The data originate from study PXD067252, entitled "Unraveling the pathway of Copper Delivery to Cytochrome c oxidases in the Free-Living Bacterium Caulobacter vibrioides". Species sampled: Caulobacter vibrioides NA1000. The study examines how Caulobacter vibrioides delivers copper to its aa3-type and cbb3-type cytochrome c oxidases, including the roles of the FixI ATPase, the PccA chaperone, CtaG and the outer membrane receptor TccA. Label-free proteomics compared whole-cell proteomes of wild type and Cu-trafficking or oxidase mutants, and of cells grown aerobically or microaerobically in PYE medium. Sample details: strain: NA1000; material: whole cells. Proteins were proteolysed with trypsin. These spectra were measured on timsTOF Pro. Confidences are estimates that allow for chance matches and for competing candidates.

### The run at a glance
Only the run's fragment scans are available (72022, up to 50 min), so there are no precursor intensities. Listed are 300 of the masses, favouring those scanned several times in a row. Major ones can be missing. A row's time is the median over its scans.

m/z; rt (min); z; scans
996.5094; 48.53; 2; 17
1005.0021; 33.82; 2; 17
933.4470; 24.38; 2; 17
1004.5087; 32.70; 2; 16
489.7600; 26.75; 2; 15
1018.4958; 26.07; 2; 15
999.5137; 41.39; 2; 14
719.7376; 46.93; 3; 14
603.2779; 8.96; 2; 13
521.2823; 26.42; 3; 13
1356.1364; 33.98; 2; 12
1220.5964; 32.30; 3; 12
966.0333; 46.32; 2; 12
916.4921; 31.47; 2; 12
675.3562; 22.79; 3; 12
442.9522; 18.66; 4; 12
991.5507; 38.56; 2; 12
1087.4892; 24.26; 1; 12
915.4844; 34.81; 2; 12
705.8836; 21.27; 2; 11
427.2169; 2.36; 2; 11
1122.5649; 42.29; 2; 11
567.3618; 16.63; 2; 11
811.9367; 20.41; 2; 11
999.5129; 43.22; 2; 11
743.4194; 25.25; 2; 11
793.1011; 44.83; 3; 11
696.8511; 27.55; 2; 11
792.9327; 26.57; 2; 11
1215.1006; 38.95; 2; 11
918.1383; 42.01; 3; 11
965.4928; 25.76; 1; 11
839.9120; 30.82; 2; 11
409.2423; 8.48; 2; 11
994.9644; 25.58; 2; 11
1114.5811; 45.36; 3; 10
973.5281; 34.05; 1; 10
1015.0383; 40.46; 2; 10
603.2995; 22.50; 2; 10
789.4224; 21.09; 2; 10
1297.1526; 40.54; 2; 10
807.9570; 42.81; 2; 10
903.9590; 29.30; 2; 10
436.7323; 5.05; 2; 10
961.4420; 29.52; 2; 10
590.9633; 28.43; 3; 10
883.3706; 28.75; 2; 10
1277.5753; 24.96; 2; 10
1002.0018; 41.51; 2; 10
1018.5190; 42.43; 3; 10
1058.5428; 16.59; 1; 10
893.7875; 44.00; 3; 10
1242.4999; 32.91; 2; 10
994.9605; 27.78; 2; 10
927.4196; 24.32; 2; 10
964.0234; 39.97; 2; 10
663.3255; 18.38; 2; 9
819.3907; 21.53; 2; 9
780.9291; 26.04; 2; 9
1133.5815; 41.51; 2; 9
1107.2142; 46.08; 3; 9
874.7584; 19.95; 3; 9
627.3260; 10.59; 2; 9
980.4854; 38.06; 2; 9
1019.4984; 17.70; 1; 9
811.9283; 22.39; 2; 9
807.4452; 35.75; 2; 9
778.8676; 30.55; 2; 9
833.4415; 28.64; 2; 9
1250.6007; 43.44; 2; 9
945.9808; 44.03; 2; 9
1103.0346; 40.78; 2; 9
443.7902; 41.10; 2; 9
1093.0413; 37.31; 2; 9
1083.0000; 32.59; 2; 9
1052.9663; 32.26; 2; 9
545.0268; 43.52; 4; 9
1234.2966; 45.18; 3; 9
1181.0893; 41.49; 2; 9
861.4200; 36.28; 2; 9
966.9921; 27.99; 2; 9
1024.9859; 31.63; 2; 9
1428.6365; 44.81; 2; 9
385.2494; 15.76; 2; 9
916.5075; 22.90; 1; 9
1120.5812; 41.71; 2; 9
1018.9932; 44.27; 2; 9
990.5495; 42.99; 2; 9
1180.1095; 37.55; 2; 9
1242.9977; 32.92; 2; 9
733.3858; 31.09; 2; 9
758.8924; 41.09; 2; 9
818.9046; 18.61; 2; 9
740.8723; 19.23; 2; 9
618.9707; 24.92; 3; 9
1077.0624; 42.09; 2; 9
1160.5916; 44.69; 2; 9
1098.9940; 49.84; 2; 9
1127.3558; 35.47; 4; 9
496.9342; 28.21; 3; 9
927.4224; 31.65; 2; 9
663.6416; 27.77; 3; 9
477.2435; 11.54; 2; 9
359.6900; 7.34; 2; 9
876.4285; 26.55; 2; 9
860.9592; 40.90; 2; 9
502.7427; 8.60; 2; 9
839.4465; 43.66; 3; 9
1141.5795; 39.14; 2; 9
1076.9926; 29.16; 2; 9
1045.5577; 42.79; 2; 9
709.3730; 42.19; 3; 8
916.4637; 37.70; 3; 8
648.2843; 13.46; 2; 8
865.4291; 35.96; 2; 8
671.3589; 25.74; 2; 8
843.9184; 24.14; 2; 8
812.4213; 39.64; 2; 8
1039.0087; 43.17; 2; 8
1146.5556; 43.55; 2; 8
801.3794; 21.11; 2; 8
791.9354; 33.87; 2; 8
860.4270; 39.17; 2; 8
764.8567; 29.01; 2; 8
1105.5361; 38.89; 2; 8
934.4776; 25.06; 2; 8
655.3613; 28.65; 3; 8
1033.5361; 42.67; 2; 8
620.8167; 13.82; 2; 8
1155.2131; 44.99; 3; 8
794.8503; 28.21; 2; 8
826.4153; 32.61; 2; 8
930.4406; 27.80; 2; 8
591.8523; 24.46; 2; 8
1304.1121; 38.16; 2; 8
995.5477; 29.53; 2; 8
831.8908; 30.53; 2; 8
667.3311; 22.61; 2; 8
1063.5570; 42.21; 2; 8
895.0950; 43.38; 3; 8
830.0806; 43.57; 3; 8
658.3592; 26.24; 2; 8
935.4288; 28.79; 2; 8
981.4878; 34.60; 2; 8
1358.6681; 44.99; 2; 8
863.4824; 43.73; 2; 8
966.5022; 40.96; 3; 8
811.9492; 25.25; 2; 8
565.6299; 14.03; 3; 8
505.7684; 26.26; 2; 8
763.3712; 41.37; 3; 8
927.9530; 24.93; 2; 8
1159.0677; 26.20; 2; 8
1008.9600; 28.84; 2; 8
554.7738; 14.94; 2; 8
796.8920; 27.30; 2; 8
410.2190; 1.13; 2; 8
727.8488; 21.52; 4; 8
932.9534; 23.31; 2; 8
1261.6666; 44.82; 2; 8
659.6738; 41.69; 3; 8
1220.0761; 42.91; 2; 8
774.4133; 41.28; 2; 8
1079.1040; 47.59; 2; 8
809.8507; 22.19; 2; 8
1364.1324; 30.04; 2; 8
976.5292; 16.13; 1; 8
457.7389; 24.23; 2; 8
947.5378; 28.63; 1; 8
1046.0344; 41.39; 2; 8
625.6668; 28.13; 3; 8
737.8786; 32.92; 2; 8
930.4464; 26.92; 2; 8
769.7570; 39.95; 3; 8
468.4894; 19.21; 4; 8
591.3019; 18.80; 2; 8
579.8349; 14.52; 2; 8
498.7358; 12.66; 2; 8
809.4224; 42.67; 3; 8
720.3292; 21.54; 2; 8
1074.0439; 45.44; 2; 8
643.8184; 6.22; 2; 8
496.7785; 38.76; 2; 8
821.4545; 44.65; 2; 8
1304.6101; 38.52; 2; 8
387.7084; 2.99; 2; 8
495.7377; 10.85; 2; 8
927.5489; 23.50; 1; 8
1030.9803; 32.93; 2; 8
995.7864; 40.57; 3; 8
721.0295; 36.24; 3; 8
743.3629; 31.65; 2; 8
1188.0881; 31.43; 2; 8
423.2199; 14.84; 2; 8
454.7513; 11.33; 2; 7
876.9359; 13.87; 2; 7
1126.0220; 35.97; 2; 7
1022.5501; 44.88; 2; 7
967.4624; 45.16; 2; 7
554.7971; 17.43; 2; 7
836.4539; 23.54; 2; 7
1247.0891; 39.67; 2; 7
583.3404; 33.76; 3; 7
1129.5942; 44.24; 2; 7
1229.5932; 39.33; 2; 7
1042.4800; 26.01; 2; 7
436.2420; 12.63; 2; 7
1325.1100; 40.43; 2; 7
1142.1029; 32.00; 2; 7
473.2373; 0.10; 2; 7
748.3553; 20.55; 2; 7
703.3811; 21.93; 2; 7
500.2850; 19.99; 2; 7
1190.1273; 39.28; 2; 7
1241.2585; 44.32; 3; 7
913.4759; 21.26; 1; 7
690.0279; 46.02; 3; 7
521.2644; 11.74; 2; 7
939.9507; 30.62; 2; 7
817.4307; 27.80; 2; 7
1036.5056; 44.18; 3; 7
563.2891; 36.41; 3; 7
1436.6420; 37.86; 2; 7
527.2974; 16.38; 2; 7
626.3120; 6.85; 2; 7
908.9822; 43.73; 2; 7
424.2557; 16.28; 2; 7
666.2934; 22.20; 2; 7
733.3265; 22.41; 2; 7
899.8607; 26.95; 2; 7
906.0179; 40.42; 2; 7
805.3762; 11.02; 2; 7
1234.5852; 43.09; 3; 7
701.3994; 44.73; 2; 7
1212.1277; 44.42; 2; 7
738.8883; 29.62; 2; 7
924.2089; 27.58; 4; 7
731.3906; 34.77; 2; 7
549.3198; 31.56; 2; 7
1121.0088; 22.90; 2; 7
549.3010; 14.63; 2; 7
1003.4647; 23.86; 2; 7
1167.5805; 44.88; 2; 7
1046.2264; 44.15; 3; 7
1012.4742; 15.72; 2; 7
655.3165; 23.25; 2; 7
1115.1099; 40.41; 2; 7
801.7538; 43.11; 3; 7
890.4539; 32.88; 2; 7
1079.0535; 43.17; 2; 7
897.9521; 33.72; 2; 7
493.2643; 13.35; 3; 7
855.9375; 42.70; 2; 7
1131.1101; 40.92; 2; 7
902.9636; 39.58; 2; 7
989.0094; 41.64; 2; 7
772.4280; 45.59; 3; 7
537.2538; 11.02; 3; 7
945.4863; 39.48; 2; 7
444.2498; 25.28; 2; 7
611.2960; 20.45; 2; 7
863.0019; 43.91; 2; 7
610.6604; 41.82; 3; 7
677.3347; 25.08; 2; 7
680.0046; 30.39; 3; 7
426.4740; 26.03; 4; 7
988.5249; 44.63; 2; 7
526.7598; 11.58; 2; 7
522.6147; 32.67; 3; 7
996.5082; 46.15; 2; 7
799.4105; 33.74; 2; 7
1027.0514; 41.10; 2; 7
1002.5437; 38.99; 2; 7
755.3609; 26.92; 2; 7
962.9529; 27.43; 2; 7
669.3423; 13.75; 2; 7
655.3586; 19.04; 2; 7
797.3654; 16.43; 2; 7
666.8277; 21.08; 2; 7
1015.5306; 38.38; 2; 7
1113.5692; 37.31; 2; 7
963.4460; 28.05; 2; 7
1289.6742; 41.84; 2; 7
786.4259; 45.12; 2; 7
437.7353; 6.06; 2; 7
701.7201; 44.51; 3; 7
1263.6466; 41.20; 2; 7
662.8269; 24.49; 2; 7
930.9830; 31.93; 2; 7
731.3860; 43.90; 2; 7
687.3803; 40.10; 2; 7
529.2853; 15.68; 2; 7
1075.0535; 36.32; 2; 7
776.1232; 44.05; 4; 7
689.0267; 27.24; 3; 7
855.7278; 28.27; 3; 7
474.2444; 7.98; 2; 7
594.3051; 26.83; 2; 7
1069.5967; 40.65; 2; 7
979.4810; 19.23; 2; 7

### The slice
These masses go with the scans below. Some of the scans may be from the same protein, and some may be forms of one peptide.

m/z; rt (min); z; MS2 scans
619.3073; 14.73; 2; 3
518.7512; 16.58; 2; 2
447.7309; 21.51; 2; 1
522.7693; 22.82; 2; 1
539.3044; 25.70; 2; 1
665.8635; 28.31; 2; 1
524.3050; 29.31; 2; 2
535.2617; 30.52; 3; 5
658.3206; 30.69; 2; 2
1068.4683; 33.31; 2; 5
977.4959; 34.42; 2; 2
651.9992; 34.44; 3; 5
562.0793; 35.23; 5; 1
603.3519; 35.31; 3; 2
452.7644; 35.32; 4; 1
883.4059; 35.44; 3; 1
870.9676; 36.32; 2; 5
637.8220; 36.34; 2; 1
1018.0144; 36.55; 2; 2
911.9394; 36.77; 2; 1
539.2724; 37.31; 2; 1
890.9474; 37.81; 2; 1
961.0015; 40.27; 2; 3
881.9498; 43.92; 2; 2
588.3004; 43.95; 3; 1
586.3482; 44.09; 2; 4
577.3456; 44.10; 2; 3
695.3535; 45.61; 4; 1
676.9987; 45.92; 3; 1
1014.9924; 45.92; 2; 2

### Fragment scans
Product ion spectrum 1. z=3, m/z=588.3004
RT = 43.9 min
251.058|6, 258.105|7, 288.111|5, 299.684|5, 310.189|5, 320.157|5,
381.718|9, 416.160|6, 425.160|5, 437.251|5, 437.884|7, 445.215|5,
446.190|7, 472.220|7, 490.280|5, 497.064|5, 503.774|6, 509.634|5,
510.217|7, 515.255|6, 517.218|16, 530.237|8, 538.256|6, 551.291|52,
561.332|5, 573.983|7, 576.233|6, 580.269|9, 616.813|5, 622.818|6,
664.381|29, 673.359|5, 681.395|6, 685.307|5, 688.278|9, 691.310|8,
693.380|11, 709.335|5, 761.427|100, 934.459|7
Putative peptide: GVEWC[Carbamidomethyl]VASIPLGGYVR 45%; alternatively GVEWC[Carbamidomethyl]VASLPLGGYVR 45%
The sequence fits with Ile and with Leu.
Fragment annotation, assuming the first: 437.251 -> y3, 551.291 -> y5, 664.381 -> y6, 761.427 -> y7, 472.220 -> b4, 446.190 -> int(WC[Carbamidomethyl]V)

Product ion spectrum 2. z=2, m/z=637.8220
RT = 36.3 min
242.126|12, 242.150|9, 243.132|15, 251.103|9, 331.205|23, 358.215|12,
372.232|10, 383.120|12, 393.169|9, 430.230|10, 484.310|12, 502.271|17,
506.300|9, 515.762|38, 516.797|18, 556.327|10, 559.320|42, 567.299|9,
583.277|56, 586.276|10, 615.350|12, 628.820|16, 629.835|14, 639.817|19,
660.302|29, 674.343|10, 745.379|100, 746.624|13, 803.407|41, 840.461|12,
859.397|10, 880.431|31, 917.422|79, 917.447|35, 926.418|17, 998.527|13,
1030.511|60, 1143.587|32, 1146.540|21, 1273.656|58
Putative peptide: MLLN[Deamidated]GGELDGVR 95%
Fragment annotation: 331.205 -> y3, 559.320 -> y5, 745.379 -> y7, 917.422 -> y9, 1030.511 -> y10, 515.762 -> y10^2+, 1143.587 -> y11, 358.215 -> b3, 926.418 -> b9-H2O, 628.820 -> p-H2O^2+, 243.132 -> int(EL)

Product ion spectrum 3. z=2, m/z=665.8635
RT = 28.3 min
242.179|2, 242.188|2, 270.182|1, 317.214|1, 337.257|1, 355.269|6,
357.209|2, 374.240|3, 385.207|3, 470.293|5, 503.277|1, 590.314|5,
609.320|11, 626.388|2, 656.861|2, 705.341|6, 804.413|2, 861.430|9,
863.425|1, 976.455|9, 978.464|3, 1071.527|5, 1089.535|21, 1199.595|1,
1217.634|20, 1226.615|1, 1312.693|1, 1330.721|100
Putative peptide: LKLDGVDSEGGLK 99%
Fragment annotation: 317.214 -> y3, 374.240 -> y4, 503.277 -> y5, 590.314 -> y6, 705.341 -> y7, 804.413 -> y8, 861.430 -> y9, 976.455 -> y10, 1089.535 -> y11, 1217.634 -> y12, 609.320 -> y12^2+, 242.188 -> b2, 355.269 -> b3, 470.293 -> b4, 626.388 -> b6, 1071.527 -> b11, 357.209 -> y4-NH3, 337.257 -> b3-H2O, 656.861 -> p-H2O^2+, 1330.721 -> p, 385.207 -> int(LDGV)

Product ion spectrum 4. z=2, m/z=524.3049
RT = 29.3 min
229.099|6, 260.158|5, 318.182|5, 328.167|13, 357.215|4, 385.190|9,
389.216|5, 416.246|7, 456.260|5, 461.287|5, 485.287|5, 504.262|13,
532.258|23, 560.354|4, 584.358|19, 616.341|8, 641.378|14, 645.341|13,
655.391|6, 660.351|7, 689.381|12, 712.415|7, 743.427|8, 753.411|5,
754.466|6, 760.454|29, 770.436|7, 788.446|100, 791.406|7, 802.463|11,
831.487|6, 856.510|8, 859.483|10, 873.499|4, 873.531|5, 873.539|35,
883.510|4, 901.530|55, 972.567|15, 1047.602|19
Putative peptide: KKPMVGFIAG 99%
Fragment annotation: 260.158 -> y3, 791.406 -> y8, 485.287 -> b4, 584.358 -> b5, 641.378 -> b6, 788.446 -> b7, 901.530 -> b8, 972.567 -> b9, 389.216 -> y4-H2O, 770.436 -> b7-H2O, 760.454 -> a7, 873.531 -> a8, 1047.602 -> p, 229.099 -> int(PM), 318.182 -> int(GFI), 328.167 -> int(PMV), 385.190 -> int(PMVG), 456.260 -> int(KPMV), 532.258 -> int(PMVGF), 645.341 -> int(PMVGFI)

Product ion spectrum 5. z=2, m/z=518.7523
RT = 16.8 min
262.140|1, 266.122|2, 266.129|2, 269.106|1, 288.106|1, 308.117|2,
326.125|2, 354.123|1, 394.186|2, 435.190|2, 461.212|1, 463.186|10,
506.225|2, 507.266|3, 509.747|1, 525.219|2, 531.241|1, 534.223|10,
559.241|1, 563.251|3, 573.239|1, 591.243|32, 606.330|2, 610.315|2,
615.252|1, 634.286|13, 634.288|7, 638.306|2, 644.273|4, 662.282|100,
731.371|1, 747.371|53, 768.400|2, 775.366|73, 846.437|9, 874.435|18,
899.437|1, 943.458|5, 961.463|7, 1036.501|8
Putative peptide: HMGHAGAIVSG 99%
Fragment annotation: 262.140 -> y3, 768.400 -> y9, 899.437 -> y10, 269.106 -> b2, 326.125 -> b3, 463.186 -> b4, 534.223 -> b5, 591.243 -> b6, 662.282 -> b7, 775.366 -> b8, 874.435 -> b9, 961.463 -> b10, 308.117 -> b3-H2O, 573.239 -> b6-H2O, 644.273 -> b7-H2O, 943.458 -> b10-H2O, 435.190 -> a4, 506.225 -> a5, 563.251 -> a6, 634.286 -> a7, 747.371 -> a8, 846.437 -> a9, 509.747 -> p-H2O^2+, 1036.501 -> p, 266.122 -> int(GHA)

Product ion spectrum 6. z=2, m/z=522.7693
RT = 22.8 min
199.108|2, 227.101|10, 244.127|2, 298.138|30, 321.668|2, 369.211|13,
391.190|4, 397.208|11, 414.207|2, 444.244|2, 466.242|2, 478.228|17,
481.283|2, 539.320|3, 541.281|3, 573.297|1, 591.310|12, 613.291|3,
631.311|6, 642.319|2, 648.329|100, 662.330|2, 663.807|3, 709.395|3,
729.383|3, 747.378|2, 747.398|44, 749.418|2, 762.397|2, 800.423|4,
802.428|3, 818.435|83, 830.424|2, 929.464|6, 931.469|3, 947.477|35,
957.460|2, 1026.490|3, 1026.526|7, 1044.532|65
Putative peptide: PEAVGLSSER 99%
Fragment annotation: 391.190 -> y3, 478.228 -> y4, 591.310 -> y5, 648.329 -> y6, 747.398 -> y7, 818.435 -> y8, 947.477 -> y9, 227.101 -> b2, 298.138 -> b3, 397.208 -> b4, 573.297 -> y5-H2O, 631.311 -> y6-NH3, 729.383 -> y7-H2O, 800.423 -> y8-H2O, 929.464 -> y9-H2O, 199.108 -> a2, 369.211 -> a4, 1044.532 -> p

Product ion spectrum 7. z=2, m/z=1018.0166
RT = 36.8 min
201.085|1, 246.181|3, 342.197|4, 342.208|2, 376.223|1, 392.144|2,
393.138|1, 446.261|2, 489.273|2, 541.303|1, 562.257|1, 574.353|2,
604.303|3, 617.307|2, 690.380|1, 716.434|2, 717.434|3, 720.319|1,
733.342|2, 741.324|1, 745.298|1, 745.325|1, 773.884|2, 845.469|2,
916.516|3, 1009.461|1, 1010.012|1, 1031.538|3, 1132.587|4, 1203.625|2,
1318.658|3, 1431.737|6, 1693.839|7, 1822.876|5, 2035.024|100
Putative peptide: VIEFDLDATDAEAAKAEVK 99%
Fragment annotation: 246.181 -> y2, 446.261 -> y4, 574.353 -> y5, 716.434 -> y7, 845.469 -> y8, 916.516 -> y9, 1031.538 -> y10, 1132.587 -> y11, 1203.625 -> y12, 1318.658 -> y13, 1431.737 -> y14, 773.884 -> y15^2+, 1693.839 -> y16, 1822.876 -> y17, 489.273 -> b4, 604.303 -> b5, 2035.024 -> p, 392.144 -> int(EFD)

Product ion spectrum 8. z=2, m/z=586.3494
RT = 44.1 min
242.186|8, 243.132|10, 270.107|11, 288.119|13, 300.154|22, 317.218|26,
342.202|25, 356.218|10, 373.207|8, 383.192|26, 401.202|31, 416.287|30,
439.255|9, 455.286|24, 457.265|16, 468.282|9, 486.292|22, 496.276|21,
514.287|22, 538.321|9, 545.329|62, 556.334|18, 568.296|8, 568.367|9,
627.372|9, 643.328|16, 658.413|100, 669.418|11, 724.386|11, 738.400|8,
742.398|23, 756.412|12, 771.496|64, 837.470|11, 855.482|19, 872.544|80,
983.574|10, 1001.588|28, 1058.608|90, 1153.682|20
Putative peptide: LGETLLEVLKG 99%
Fragment annotation: 317.218 -> y3, 416.287 -> y4, 545.329 -> y5, 658.413 -> y6, 771.496 -> y7, 872.544 -> y8, 1001.588 -> y9, 1058.608 -> y10, 300.154 -> b3, 401.202 -> b4, 514.287 -> b5, 627.372 -> b6, 756.412 -> b7, 855.482 -> b8, 983.574 -> y9-H2O, 383.192 -> b4-H2O, 496.276 -> b5-H2O, 738.400 -> b7-H2O, 837.470 -> b8-H2O, 373.207 -> a4, 486.292 -> a5, 242.186 -> int(LK), 243.132 -> int(LE), 270.107 -> int(GET-H2O), 288.119 -> int(GET), 342.202 -> int(LEV), 356.218 -> int(LLE), 455.286 -> int(LLEV), 457.265 -> int(ETLL)

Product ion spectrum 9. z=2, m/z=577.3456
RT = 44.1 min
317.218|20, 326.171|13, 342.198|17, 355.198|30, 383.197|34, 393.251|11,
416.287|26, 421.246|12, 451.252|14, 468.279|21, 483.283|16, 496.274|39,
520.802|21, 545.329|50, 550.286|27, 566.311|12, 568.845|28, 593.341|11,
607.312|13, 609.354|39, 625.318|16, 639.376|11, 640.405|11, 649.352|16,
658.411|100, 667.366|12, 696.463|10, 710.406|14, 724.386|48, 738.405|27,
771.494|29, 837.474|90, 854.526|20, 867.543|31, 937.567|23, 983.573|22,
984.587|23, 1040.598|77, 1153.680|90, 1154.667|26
Against scan 8, this peptide measures about 18.01 Da lighter. Shared peaks include that scan's y3, y4, y5, y6 and y7. Moved by the same mass: that scan's b4 to 383.197, b5 to 496.274, b6 to 609.354, b7 to 738.405, b8 to 837.474.
Putative peptide: LGET[Dehydrated]LLEVLKG 85%
Fragment annotation: 317.218 -> y3, 416.287 -> y4, 545.329 -> y5, 658.411 -> y6, 771.494 -> y7, 854.526 -> y8, 983.573 -> y9, 1040.598 -> y10, 520.802 -> y10^2+, 383.197 -> b4, 496.274 -> b5, 609.354 -> b6, 738.405 -> b7, 837.474 -> b8, 640.405 -> y6-H2O, 483.283 -> y9-H2O^2+, 355.198 -> a4, 468.279 -> a5, 710.406 -> a7, 1153.680 -> p, 326.171 -> int(ET[Dehydrated]L)

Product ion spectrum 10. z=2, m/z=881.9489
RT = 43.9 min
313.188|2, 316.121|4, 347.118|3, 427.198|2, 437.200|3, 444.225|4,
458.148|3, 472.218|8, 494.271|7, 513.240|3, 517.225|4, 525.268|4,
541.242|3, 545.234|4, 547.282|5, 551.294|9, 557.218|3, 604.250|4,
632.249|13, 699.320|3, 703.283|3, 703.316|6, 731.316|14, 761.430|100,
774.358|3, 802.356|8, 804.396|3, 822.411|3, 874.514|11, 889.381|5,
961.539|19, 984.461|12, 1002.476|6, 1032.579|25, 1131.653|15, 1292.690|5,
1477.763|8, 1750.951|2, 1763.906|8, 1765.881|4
Putative peptide: GVEWC[Carbamidomethyl]VASIPLGGYVR 50%; alternatively GVEWC[Carbamidomethyl]VASLPLGGYVR 50%
The sequence fits with Ile and with Leu.
Fragment annotation, assuming the first: 494.271 -> y4, 551.294 -> y5, 761.430 -> y7, 874.514 -> y8, 961.539 -> y9, 1032.579 -> y10, 1131.653 -> y11, 1477.763 -> y13, 472.218 -> b4, 632.249 -> b5, 731.316 -> b6, 802.356 -> b7, 889.381 -> b8, 1002.476 -> b9, 984.461 -> b9-H2O, 444.225 -> a4, 604.250 -> a5, 774.358 -> a7, 347.118 -> int(WC[Carbamidomethyl]), 517.225 -> int(WC[Carbamidomethyl]VA)

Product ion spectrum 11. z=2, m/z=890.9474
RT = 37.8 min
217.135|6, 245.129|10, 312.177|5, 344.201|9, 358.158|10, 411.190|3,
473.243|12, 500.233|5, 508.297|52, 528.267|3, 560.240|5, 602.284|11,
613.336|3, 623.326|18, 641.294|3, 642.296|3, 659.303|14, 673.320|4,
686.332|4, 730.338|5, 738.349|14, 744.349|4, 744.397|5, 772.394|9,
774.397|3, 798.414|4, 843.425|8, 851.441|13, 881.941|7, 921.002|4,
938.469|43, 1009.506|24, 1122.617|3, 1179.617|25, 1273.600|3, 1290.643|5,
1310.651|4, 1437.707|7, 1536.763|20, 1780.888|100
Putative peptide: MLVEEGLASLDDPVHR 99%
Fragment annotation: 312.177 -> y2, 508.297 -> y4, 623.326 -> y5, 738.349 -> y6, 851.441 -> y7, 938.469 -> y8, 1009.506 -> y9, 1179.617 -> y11, 1437.707 -> y13, 1536.763 -> y14, 245.129 -> b2, 344.201 -> b3, 473.243 -> b4, 602.284 -> b5, 659.303 -> b6, 772.394 -> b7, 843.425 -> b8, 1273.600 -> b12, 1290.643 -> y12-H2O, 641.294 -> b6-H2O, 217.135 -> a2, 744.397 -> a7, 881.941 -> p-H2O^2+, 1780.888 -> p, 358.158 -> int(VEE)

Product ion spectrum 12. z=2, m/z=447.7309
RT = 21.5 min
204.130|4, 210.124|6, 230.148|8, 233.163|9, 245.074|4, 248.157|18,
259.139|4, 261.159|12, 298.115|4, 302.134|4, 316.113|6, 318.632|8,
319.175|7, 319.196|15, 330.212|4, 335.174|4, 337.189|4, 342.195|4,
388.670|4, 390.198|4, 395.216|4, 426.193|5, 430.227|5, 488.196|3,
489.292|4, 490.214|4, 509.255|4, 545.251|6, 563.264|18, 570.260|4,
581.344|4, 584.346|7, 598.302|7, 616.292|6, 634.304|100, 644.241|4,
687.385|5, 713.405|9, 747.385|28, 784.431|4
Putative peptide: FLADEATK 99%
Fragment annotation: 248.157 -> y2, 319.196 -> y3, 563.264 -> y5, 634.304 -> y6, 747.385 -> y7, 261.159 -> b2, 230.148 -> y2-H2O, 430.227 -> y4-H2O, 545.251 -> y5-H2O, 616.292 -> y6-H2O, 233.163 -> a2, 245.074 -> int(DE), 302.134 -> int(EAT), 316.113 -> int(ADE)

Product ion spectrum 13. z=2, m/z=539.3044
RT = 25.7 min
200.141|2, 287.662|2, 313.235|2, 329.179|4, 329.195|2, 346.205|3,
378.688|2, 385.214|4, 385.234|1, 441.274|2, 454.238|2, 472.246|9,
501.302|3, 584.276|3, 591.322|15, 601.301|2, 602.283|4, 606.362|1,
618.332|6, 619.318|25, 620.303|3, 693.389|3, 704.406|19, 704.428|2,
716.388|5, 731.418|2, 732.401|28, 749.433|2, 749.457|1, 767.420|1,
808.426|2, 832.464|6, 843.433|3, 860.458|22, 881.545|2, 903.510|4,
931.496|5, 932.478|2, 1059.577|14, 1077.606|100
Putative peptide: RIDSFIQAK 99%
Fragment annotation: 346.205 -> y3, 606.362 -> y5, 693.389 -> y6, 808.426 -> y7, 385.214 -> b3, 472.246 -> b4, 619.318 -> b5, 732.401 -> b6, 860.458 -> b7, 931.496 -> b8, 329.179 -> y3-NH3, 454.238 -> b4-H2O, 601.301 -> b5-H2O, 602.283 -> b5-NH3, 843.433 -> b7-NH3, 591.322 -> a5, 704.406 -> a6, 832.464 -> a7, 1077.606 -> p

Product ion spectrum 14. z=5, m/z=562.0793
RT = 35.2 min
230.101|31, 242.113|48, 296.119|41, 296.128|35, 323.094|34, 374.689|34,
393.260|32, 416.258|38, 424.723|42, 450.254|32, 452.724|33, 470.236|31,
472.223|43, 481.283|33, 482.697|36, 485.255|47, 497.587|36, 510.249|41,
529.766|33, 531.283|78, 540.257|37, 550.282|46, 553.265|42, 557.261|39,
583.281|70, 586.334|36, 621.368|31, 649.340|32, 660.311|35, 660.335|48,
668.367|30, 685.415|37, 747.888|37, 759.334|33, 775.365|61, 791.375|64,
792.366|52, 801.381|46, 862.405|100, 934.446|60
Putative peptide: HMGHAGAIVSGGKGGAEDKIAAMEDAGIR 90%
Fragment annotation: 416.258 -> y4, 531.283 -> y5, 660.335 -> y6, 791.375 -> y7, 862.405 -> y8, 296.128 -> b6^2+, 775.365 -> b8, 472.223 -> b10-H2O^2+

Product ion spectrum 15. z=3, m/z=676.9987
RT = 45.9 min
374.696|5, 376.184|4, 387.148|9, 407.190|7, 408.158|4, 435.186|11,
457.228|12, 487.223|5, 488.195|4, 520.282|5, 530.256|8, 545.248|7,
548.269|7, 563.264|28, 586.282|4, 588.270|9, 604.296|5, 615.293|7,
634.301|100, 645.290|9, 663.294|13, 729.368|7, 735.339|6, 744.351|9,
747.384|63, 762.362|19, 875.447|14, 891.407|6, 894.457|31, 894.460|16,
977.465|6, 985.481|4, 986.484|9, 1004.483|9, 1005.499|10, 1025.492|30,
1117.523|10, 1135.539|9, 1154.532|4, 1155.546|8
Against scan 12, this peptide measures about 1134.53 Da heavier. The peaks in common include that scan's y5, y6 and y7.
Putative peptide: GTEFIDVLEMFLADEATK 99%
Fragment annotation: 563.264 -> y5, 634.301 -> y6, 747.384 -> y7, 894.457 -> y8, 1025.492 -> y9, 1154.532 -> y10, 986.484 -> y17^2+, 435.186 -> b4, 548.269 -> b5, 663.294 -> b6, 762.362 -> b7, 875.447 -> b8, 1004.483 -> b9, 545.248 -> y5-H2O, 729.368 -> y7-H2O, 977.465 -> y17-H2O^2+, 530.256 -> b5-H2O, 645.290 -> b6-H2O, 744.351 -> b7-H2O, 1117.523 -> b10-H2O, 407.190 -> a4, 376.184 -> int(FID), 387.148 -> int(ADEA), 408.158 -> int(EMF), 457.228 -> int(DVLE)

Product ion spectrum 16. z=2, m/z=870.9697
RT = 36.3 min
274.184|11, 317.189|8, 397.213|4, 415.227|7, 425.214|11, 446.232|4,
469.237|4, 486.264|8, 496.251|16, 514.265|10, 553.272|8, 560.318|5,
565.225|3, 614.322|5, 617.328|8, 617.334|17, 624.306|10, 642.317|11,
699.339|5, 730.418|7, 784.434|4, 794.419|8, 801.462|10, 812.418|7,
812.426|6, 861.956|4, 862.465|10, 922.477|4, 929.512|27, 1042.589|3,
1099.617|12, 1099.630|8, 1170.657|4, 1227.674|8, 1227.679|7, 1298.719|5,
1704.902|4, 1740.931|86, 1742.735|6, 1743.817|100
Putative peptide: GTGGGLAGAGIGAAIGSGVAAR 99%
Fragment annotation: 317.189 -> y3, 560.318 -> y6, 617.334 -> y7, 730.418 -> y8, 801.462 -> y9, 929.512 -> y11, 1042.589 -> y12, 1099.617 -> y13, 1170.657 -> y14, 1227.679 -> y15, 1298.719 -> y16, 514.265 -> b7, 642.317 -> b9, 699.339 -> b10, 812.426 -> b11, 784.434 -> y9-NH3, 425.214 -> b6-H2O, 496.251 -> b7-H2O, 553.272 -> b8-H2O, 624.306 -> b9-H2O, 794.419 -> b11-H2O, 922.477 -> b13-H2O, 486.264 -> a7, 614.322 -> a9, 861.956 -> p-H2O^2+, 862.465 -> p-NH3^2+, 1740.931 -> p

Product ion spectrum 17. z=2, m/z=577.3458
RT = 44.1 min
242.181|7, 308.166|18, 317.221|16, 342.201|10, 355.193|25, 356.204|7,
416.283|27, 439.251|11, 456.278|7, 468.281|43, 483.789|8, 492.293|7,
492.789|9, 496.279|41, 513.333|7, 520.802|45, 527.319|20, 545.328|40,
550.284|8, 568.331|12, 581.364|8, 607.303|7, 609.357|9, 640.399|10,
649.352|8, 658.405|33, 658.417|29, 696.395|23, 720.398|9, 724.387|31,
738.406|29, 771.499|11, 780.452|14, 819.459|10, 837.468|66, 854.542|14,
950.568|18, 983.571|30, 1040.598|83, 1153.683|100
Same precursor as scan 9 and at about the same time. Shared peaks include scan 9's y4, y5, y6, y7, y8, y9, y10 and y10^2+.
Putative peptide: LGET[Dehydrated]LLEVLKG 85%
Fragment annotation: 317.221 -> y3, 416.283 -> y4, 545.328 -> y5, 658.417 -> y6, 771.499 -> y7, 854.542 -> y8, 983.571 -> y9, 492.293 -> y9^2+, 1040.598 -> y10, 520.802 -> y10^2+, 496.279 -> b5, 609.357 -> b6, 738.406 -> b7, 837.468 -> b8, 950.568 -> b9, 527.319 -> y5-H2O, 640.399 -> y6-H2O, 720.398 -> b7-H2O, 819.459 -> b8-H2O, 468.281 -> a5, 581.364 -> a6, 568.331 -> p-H2O^2+, 1153.683 -> p, 342.201 -> int(LEV)

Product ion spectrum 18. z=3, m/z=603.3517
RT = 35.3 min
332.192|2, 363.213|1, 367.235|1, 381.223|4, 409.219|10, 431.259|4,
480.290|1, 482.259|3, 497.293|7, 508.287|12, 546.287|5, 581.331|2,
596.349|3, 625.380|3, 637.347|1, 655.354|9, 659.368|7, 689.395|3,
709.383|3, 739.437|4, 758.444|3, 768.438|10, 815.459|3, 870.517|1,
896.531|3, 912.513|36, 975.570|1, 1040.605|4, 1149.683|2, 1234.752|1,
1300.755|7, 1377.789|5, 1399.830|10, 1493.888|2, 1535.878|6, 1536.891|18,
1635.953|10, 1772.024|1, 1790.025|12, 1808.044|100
Putative peptide: ATVHVFLKPGVLDVQGK 99%
Fragment annotation: 332.192 -> y3, 431.259 -> y4, 546.287 -> y5, 659.368 -> y6, 758.444 -> y7, 815.459 -> y8, 912.513 -> y9, 1040.605 -> y10, 1300.755 -> y12, 1399.830 -> y13, 1536.891 -> y14, 1635.953 -> y15, 409.219 -> b4, 508.287 -> b5, 655.354 -> b6, 768.438 -> b7, 896.531 -> b8, 497.293 -> b9^2+, 1149.683 -> b11, 1377.789 -> b13, 689.395 -> b13^2+, 637.347 -> b6-H2O, 975.570 -> b9-H2O, 381.223 -> a4, 480.290 -> a5, 1808.044 -> p, 367.235 -> int(PGVL), 482.259 -> int(PGVLD), 581.331 -> int(PGVLDV)

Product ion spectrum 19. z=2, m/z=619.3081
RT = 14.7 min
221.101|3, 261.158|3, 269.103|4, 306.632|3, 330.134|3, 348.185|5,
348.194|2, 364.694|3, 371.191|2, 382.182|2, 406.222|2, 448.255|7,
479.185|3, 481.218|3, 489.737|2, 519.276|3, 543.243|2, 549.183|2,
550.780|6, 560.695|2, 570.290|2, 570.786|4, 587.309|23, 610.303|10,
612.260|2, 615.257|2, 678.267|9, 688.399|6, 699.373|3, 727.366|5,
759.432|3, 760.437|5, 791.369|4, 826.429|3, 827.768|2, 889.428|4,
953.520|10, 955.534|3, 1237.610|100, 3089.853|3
Putative peptide: HM[Oxidation]GHAGAIVSGGK 99%
Fragment annotation: 261.158 -> y3, 348.185 -> y4, 688.399 -> y8, 759.432 -> y9, 953.520 -> y11, 550.780 -> y12^2+, 479.185 -> b4, 678.267 -> b7, 791.369 -> b8, 543.243 -> b6-CH4SO, 727.366 -> b8-CH4SO, 826.429 -> b9-CH4SO, 587.309 -> p-CH4SO^2+, 610.303 -> p-H2O^2+, 1237.610 -> p

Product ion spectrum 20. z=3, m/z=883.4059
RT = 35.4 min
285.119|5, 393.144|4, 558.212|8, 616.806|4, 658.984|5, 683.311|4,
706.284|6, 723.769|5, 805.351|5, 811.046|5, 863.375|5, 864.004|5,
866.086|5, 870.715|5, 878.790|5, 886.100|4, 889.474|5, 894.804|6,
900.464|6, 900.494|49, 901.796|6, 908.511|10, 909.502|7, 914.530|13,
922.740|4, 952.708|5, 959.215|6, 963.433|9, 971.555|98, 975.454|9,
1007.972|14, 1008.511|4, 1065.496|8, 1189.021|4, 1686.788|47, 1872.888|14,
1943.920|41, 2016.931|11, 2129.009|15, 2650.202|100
Putative peptide: FAGDENAASVPDQNDLDAMRNEIR 90%
Fragment annotation: 889.474 -> y7, 616.806 -> y10^2+, 1686.788 -> y14, 1872.888 -> y16, 1943.920 -> y17, 1007.972 -> y18^2+, 2129.009 -> y19

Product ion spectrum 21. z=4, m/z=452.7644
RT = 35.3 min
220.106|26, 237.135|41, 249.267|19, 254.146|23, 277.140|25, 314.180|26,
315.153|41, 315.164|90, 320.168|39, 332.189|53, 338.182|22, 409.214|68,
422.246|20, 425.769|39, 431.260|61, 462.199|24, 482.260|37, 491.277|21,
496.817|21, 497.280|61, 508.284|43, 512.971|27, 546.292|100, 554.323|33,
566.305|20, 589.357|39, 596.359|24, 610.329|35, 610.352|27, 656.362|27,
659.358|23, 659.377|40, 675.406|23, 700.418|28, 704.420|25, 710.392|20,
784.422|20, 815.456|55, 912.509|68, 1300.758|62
Same neutral mass as scan 18, at another charge and at about the same time. Shared peaks include that scan's b5, y3, y4, y5, y6, y8, y9 and y12.
Putative peptide: ATVHVFLKPGVLDVQGK 99%
Fragment annotation: 332.189 -> y3, 431.260 -> y4, 546.292 -> y5, 659.377 -> y6, 815.456 -> y8, 912.509 -> y9, 1300.758 -> y12, 700.418 -> y13^2+, 512.971 -> y14^3+, 409.214 -> b4, 508.284 -> b5, 314.180 -> y3-H2O, 315.164 -> y3-NH3, 254.146 -> b3-H2O, 237.135 -> int(VH), 320.168 -> int(TVH-H2O), 338.182 -> int(TVH), 482.260 -> int(PGVLD)

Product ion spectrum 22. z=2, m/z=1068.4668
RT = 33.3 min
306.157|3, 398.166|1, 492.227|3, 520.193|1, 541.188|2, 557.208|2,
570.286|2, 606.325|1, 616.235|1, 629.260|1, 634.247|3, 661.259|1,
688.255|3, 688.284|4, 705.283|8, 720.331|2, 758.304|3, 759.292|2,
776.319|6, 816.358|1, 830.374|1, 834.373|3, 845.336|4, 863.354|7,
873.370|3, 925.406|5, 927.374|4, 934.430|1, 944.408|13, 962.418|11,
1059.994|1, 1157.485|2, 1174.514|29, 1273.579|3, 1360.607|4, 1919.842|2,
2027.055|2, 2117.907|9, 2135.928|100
Putative peptide: FAGDENAASVPDQNDLDAMR 99%
Fragment annotation: 306.157 -> y2, 492.227 -> y4, 720.331 -> y6, 834.373 -> y7, 1273.579 -> y11, 1360.607 -> y12, 634.247 -> b6, 705.283 -> b7, 776.319 -> b8, 863.354 -> b9, 962.418 -> b10, 1174.514 -> b12, 816.358 -> y7-H2O, 616.235 -> b6-H2O, 688.255 -> b7-NH3, 758.304 -> b8-H2O, 759.292 -> b8-NH3, 845.336 -> b9-H2O, 944.408 -> b10-H2O, 1157.485 -> b12-NH3, 934.430 -> a10, 2135.928 -> p

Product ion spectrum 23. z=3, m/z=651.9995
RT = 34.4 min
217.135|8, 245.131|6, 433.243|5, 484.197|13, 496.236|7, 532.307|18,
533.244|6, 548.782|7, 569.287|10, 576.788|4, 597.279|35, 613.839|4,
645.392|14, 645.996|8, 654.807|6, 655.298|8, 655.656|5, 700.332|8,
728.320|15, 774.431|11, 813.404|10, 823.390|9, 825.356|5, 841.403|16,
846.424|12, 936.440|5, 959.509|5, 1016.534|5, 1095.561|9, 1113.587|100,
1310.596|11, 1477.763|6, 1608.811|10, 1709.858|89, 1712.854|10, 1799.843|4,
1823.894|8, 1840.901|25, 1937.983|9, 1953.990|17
Putative peptide: LMTMNHIPGGQELVQASK 50%; alternatively LMTMNHLPGGQELVQASK 50%
The sequence fits with Ile and with Leu.
Fragment annotation, assuming the first: 433.243 -> y4, 532.307 -> y5, 645.392 -> y6, 774.431 -> y7, 959.509 -> y9, 1016.534 -> y10, 1113.587 -> y11, 613.839 -> y12^2+, 1477.763 -> y14, 1608.811 -> y15, 1709.858 -> y16, 1840.901 -> y17, 245.131 -> b2, 728.320 -> b6, 841.403 -> b7, 655.298 -> b12^2+, 548.782 -> y11-NH3^2+, 846.424 -> y16-H2O^2+, 823.390 -> b7-H2O, 217.135 -> a2, 813.404 -> a7, 645.996 -> p-H2O^3+, 1953.990 -> p, 484.197 -> int(TMNH)

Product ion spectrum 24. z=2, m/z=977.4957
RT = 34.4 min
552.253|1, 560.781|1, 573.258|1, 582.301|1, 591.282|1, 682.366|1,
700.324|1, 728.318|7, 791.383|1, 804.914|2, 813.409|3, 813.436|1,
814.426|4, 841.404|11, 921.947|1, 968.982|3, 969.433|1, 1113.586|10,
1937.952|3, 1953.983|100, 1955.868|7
Putative peptide: LMTMNHIPGGQELVQASK 30%; alternatively LMTMNHLPGGQELVQASK 30%
The sequence fits with Ile and with Leu.
Fragment annotation, assuming the first: 1113.586 -> y11, 682.366 -> y13^2+, 804.914 -> y15^2+, 728.318 -> b6, 841.404 -> b7, 573.258 -> b5-H2O, 700.324 -> a6, 813.409 -> a7, 968.982 -> p-NH3^2+, 1953.983 -> p

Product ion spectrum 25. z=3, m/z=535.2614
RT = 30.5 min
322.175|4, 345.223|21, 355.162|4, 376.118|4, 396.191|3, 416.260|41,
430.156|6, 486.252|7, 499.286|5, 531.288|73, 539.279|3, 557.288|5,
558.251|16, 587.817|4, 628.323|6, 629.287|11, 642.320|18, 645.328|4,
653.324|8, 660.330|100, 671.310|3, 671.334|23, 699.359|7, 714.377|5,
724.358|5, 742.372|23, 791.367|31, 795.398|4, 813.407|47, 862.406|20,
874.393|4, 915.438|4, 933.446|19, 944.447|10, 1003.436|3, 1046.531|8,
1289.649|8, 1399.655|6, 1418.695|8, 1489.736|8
Relative to scan 14, the neutral mass is about 1202.60 Da lighter. The peaks in common include that scan's y4, y5, y6, y7 and y8.
Putative peptide: GGAEDKIAAMEDAGIR 99%
Fragment annotation: 345.223 -> y3, 416.260 -> y4, 531.288 -> y5, 660.330 -> y6, 791.367 -> y7, 396.191 -> y7^2+, 862.406 -> y8, 933.446 -> y9, 1046.531 -> y10, 587.817 -> y11^2+, 1289.649 -> y12, 645.328 -> y12^2+, 1418.695 -> y13, 1489.736 -> y14, 430.156 -> b5, 558.251 -> b6, 671.334 -> b7, 742.372 -> b8, 813.407 -> b9, 944.447 -> b10, 642.320 -> y6-H2O, 915.438 -> y9-H2O, 653.324 -> b7-H2O, 724.358 -> b8-H2O, 795.398 -> b9-H2O, 714.377 -> a8, 376.118 -> int(MED), 486.252 -> int(EDKI)

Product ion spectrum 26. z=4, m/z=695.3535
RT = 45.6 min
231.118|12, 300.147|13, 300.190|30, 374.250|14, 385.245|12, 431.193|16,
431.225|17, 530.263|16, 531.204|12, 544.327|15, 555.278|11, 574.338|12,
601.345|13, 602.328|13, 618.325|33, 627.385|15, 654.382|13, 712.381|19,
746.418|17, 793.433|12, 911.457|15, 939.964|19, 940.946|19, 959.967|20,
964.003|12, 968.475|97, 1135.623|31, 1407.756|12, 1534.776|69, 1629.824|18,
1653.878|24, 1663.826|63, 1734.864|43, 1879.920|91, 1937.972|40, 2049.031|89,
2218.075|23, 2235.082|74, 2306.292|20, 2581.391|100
Putative peptide: SIVMIGEIGGSAEEEAAQFLKDEAKR 99%
Fragment annotation: 374.250 -> y3, 618.325 -> y5, 746.418 -> y6, 1534.776 -> y13, 1663.826 -> y14, 555.278 -> y14^3+, 1734.864 -> y15, 911.457 -> y16^2+, 939.964 -> y17^2+, 968.475 -> y18^2+, 2049.031 -> y19, 2235.082 -> y21, 300.190 -> b3, 431.225 -> b4, 544.327 -> b5, 601.345 -> b6, 959.967 -> y18-NH3^2+, 2218.075 -> y21-NH3, 712.381 -> b7-H2O, 231.118 -> int(VM), 431.193 -> int(MIGE)

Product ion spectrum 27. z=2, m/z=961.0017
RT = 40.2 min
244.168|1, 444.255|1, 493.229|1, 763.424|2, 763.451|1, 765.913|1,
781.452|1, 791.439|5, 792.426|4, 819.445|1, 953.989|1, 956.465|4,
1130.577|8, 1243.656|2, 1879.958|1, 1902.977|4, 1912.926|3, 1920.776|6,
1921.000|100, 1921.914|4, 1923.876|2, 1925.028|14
Putative peptide: YIDTGKLPC[Carbamidomethyl]ALTQVWR 60%
Fragment annotation: 1130.577 -> y9, 1243.656 -> y10, 493.229 -> b4, 791.439 -> b7, 1921.000 -> p

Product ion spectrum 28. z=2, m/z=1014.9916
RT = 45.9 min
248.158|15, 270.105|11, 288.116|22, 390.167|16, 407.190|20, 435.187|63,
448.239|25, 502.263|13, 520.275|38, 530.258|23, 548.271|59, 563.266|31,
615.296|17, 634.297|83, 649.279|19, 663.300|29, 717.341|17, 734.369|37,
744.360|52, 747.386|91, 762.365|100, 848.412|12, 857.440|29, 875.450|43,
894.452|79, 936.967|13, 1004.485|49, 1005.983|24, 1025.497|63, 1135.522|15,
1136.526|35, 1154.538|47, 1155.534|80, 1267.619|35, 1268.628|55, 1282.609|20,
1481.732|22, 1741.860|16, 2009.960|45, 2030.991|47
Same neutral mass as scan 15, in a different charge state and at about the same time. The peaks in common include scan 15's b8, b9, y5, y6, y7, y8, y9 and y10.
Putative peptide: GTEFIDVLEMFLADEATK 99%
Fragment annotation: 248.158 -> y2, 448.239 -> y4, 563.266 -> y5, 634.297 -> y6, 747.386 -> y7, 894.452 -> y8, 1025.497 -> y9, 1154.538 -> y10, 1267.619 -> y11, 1481.732 -> y13, 1741.860 -> y15, 288.116 -> b3, 435.187 -> b4, 548.271 -> b5, 663.300 -> b6, 762.365 -> b7, 875.450 -> b8, 1004.485 -> b9, 1135.522 -> b10, 1282.609 -> b11, 1136.526 -> y10-H2O, 270.105 -> b3-H2O, 530.258 -> b5-H2O, 744.360 -> b7-H2O, 857.440 -> b8-H2O, 407.190 -> a4, 520.275 -> a5, 734.369 -> a7, 1005.983 -> p-H2O^2+

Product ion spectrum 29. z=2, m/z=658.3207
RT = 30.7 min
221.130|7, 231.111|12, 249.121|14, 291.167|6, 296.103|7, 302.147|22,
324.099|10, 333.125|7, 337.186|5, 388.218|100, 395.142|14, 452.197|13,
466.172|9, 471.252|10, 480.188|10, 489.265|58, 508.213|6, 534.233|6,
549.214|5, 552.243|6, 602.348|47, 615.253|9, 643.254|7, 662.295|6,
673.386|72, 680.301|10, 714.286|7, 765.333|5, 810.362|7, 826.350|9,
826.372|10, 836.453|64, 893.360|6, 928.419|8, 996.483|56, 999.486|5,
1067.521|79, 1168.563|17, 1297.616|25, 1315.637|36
Putative peptide: FTAC[Carbamidomethyl]YALTPSGK 99%
Fragment annotation: 291.167 -> y3, 388.218 -> y4, 489.265 -> y5, 602.348 -> y6, 673.386 -> y7, 836.453 -> y8, 996.483 -> y9, 1067.521 -> y10, 1168.563 -> y11, 249.121 -> b2, 480.188 -> b4, 643.254 -> b5, 714.286 -> b6, 928.419 -> b8, 471.252 -> y5-H2O, 231.111 -> b2-H2O, 302.147 -> b3-H2O, 221.130 -> a2, 452.197 -> a4, 1315.637 -> p, 296.103 -> int(C[Carbamidomethyl]Y-CO), 324.099 -> int(C[Carbamidomethyl]Y), 333.125 -> int(TAC[Carbamidomethyl]), 466.172 -> int(AC[Carbamidomethyl]YA)

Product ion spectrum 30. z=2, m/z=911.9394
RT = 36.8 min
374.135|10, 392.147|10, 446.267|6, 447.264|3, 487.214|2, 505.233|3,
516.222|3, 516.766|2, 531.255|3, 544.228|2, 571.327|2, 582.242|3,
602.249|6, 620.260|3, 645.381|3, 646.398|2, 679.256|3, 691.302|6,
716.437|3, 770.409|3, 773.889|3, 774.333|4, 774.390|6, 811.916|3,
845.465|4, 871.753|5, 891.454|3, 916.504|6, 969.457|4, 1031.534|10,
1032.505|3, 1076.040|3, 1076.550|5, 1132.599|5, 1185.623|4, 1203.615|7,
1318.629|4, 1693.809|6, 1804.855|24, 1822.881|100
Against scan 7, this peptide measures about 212.15 Da lighter. Recurring here: that scan's y8, y9, y10, y11, y12, y13, y15^2+ and y16. Moved by the same mass: scan 7's b5 to 392.147 (b3 here).
Putative peptide: EFDLDATDAEAAKAEVK 99%
Fragment annotation: 446.267 -> y4, 645.381 -> y6, 716.437 -> y7, 845.465 -> y8, 916.504 -> y9, 1031.534 -> y10, 1132.599 -> y11, 1203.615 -> y12, 1318.629 -> y13, 773.889 -> y15^2+, 1693.809 -> y16, 392.147 -> b3, 505.233 -> b4, 620.260 -> b5, 691.302 -> b6, 1185.623 -> y12-H2O, 374.135 -> b3-H2O, 487.214 -> b4-H2O, 602.249 -> b5-H2O, 774.333 -> b7-H2O, 1822.881 -> p

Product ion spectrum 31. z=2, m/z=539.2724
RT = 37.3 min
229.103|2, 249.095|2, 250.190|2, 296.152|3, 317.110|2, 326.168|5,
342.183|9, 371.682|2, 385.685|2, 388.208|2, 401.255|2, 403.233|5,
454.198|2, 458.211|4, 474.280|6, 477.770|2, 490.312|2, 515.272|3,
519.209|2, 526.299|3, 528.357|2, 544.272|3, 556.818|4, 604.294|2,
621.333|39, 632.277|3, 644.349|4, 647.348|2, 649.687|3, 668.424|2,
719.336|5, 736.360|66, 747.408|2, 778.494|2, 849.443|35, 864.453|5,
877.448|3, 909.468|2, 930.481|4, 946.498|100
Putative peptide: MPIDFAVER 99%
Fragment annotation: 403.233 -> y3, 621.333 -> y5, 736.360 -> y6, 849.443 -> y7, 946.498 -> y8, 229.103 -> b2, 342.183 -> b3, 719.336 -> y6-NH3, 326.168 -> int(PID), 544.272 -> int(PIDFA)

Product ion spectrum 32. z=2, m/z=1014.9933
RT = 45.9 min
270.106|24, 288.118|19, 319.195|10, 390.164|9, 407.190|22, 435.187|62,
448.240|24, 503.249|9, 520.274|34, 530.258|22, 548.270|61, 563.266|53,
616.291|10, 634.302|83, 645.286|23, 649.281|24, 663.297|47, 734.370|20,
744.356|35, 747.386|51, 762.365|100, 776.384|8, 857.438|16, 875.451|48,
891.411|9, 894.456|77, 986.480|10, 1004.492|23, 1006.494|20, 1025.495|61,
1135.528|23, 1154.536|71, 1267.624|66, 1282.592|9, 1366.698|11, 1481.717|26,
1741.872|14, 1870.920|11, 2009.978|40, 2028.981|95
The same neutral mass as scan 15, in a different charge state and at about the same time. The peaks in common include scan 15's b9, y5, y6, y7, y8, y9, y10 and y17^2+.
Putative peptide: GTEFIDVLEMFLADEATK 99%
Fragment annotation: 319.195 -> y3, 448.240 -> y4, 563.266 -> y5, 634.302 -> y6, 747.386 -> y7, 894.456 -> y8, 1025.495 -> y9, 1154.536 -> y10, 1267.624 -> y11, 1366.698 -> y12, 1481.717 -> y13, 1741.872 -> y15, 1870.920 -> y16, 986.480 -> y17^2+, 288.118 -> b3, 435.187 -> b4, 548.270 -> b5, 663.297 -> b6, 762.365 -> b7, 875.451 -> b8, 1004.492 -> b9, 1135.528 -> b10, 1282.592 -> b11, 616.291 -> y6-H2O, 270.106 -> b3-H2O, 530.258 -> b5-H2O, 645.286 -> b6-H2O, 744.356 -> b7-H2O, 857.438 -> b8-H2O, 407.190 -> a4, 520.274 -> a5, 734.370 -> a7, 2028.981 -> p

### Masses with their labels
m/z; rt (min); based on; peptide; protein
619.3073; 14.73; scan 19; HM[Oxidation]GHAGAIVSGGK; sucD
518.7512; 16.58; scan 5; HMGHAGAIVSG; sucD
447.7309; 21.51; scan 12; FLADEATK; sucD
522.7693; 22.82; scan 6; PEAVGLSSER; Beta-lactamase family protein (A0A0H3CB89)
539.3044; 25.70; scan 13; RIDSFIQAK; Beta-lactamase family protein (A0A0H3CB89)
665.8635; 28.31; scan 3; LKLDGVDSEGGLK; Beta-lactamase family protein (A0A0H3CB89)
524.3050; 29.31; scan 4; KKPMVGFIAG; sucD
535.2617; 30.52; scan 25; GGAEDKIAAMEDAGIR; sucD
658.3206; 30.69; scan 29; FTAC[Carbamidomethyl]YALTPSGK; Beta-lactamase family protein (A0A0H3CB89)
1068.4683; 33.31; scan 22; FAGDENAASVPDQNDLDAMR; mmpA
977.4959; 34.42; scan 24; LMTMNHIPGGQELVQASK (only a guess); Beta-lactamase family protein (A0A0H3CB89), if the peptide is right
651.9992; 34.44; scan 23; LMTMNHIPGGQELVQASK (I or L uncertain); Beta-lactamase family protein (A0A0H3CB89)
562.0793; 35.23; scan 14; HMGHAGAIVSGGKGGAEDKIAAMEDAGIR; sucD
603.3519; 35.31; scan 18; ATVHVFLKPGVLDVQGK; purS
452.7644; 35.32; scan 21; ATVHVFLKPGVLDVQGK; purS
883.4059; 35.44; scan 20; FAGDENAASVPDQNDLDAMRNEIR; mmpA
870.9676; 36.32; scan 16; GTGGGLAGAGIGAAIGSGVAAR; 17 kDa surface antigen (A0A0H3C987)
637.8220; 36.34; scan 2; MLLN[Deamidated]GGELDGVR; Beta-lactamase family protein (A0A0H3CB89)
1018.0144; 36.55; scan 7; VIEFDLDATDAEAAKAEVK; purS
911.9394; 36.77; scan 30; EFDLDATDAEAAKAEVK; purS
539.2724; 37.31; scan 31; MPIDFAVER; mmpA
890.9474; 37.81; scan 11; MLVEEGLASLDDPVHR; Beta-lactamase family protein (A0A0H3CB89)
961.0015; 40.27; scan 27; YIDTGKLPC[Carbamidomethyl]ALTQVWR (uncertain); Beta-lactamase family protein (A0A0H3CB89), if the peptide is right
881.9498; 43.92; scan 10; GVEWC[Carbamidomethyl]VASIPLGGYVR (I or L uncertain); mmpA
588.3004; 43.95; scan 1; GVEWC[Carbamidomethyl]VASIPLGGYVR (I or L uncertain); mmpA
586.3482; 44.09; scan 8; LGETLLEVLKG; sucD
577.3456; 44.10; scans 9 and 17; LGET[Dehydrated]LLEVLKG; sucD
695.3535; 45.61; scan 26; SIVMIGEIGGSAEEEAAQFLKDEAKR; sucD
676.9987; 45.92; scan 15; GTEFIDVLEMFLADEATK; sucD
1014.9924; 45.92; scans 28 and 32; GTEFIDVLEMFLADEATK; sucD

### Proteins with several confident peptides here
- Scans 1, 10, 20, 22 and 31: 4 peptides of Metalloprotease MmpA (mmpA, Q9A710). These scans cover residues 56-95 and 194-202 of its 398 residues.
- Scans 2, 3, 6, 11, 13, 23 and 29: 7 peptides of Beta-lactamase family protein (CCNA_03294, A0A0H3CB89). These scans cover residues 4-13, 16-24, 83-98, 155-167, 236-247, 285-296 and 305-322 of its 408 residues. Scans 24 and 27 may belong here too.
- Scans 4, 5, 8, 9, 12, 14, 15, 17, 19, 25, 26, 28 and 32: 9 peptides of Succinate--CoA ligase [ADP-forming] subunit alpha (sucD, A0A0H3C3C4). These scans cover residues 185-228, 231-240, 248-276 and 284-294 of its 294 residues.
- Scans 7, 18, 21 and 30: 3 peptides of Phosphoribosylformylglycinamidine synthase subunit PurS (purS, A0A0H3CCH0). These scans cover residues 3-19 and 41-59 of its 79 residues.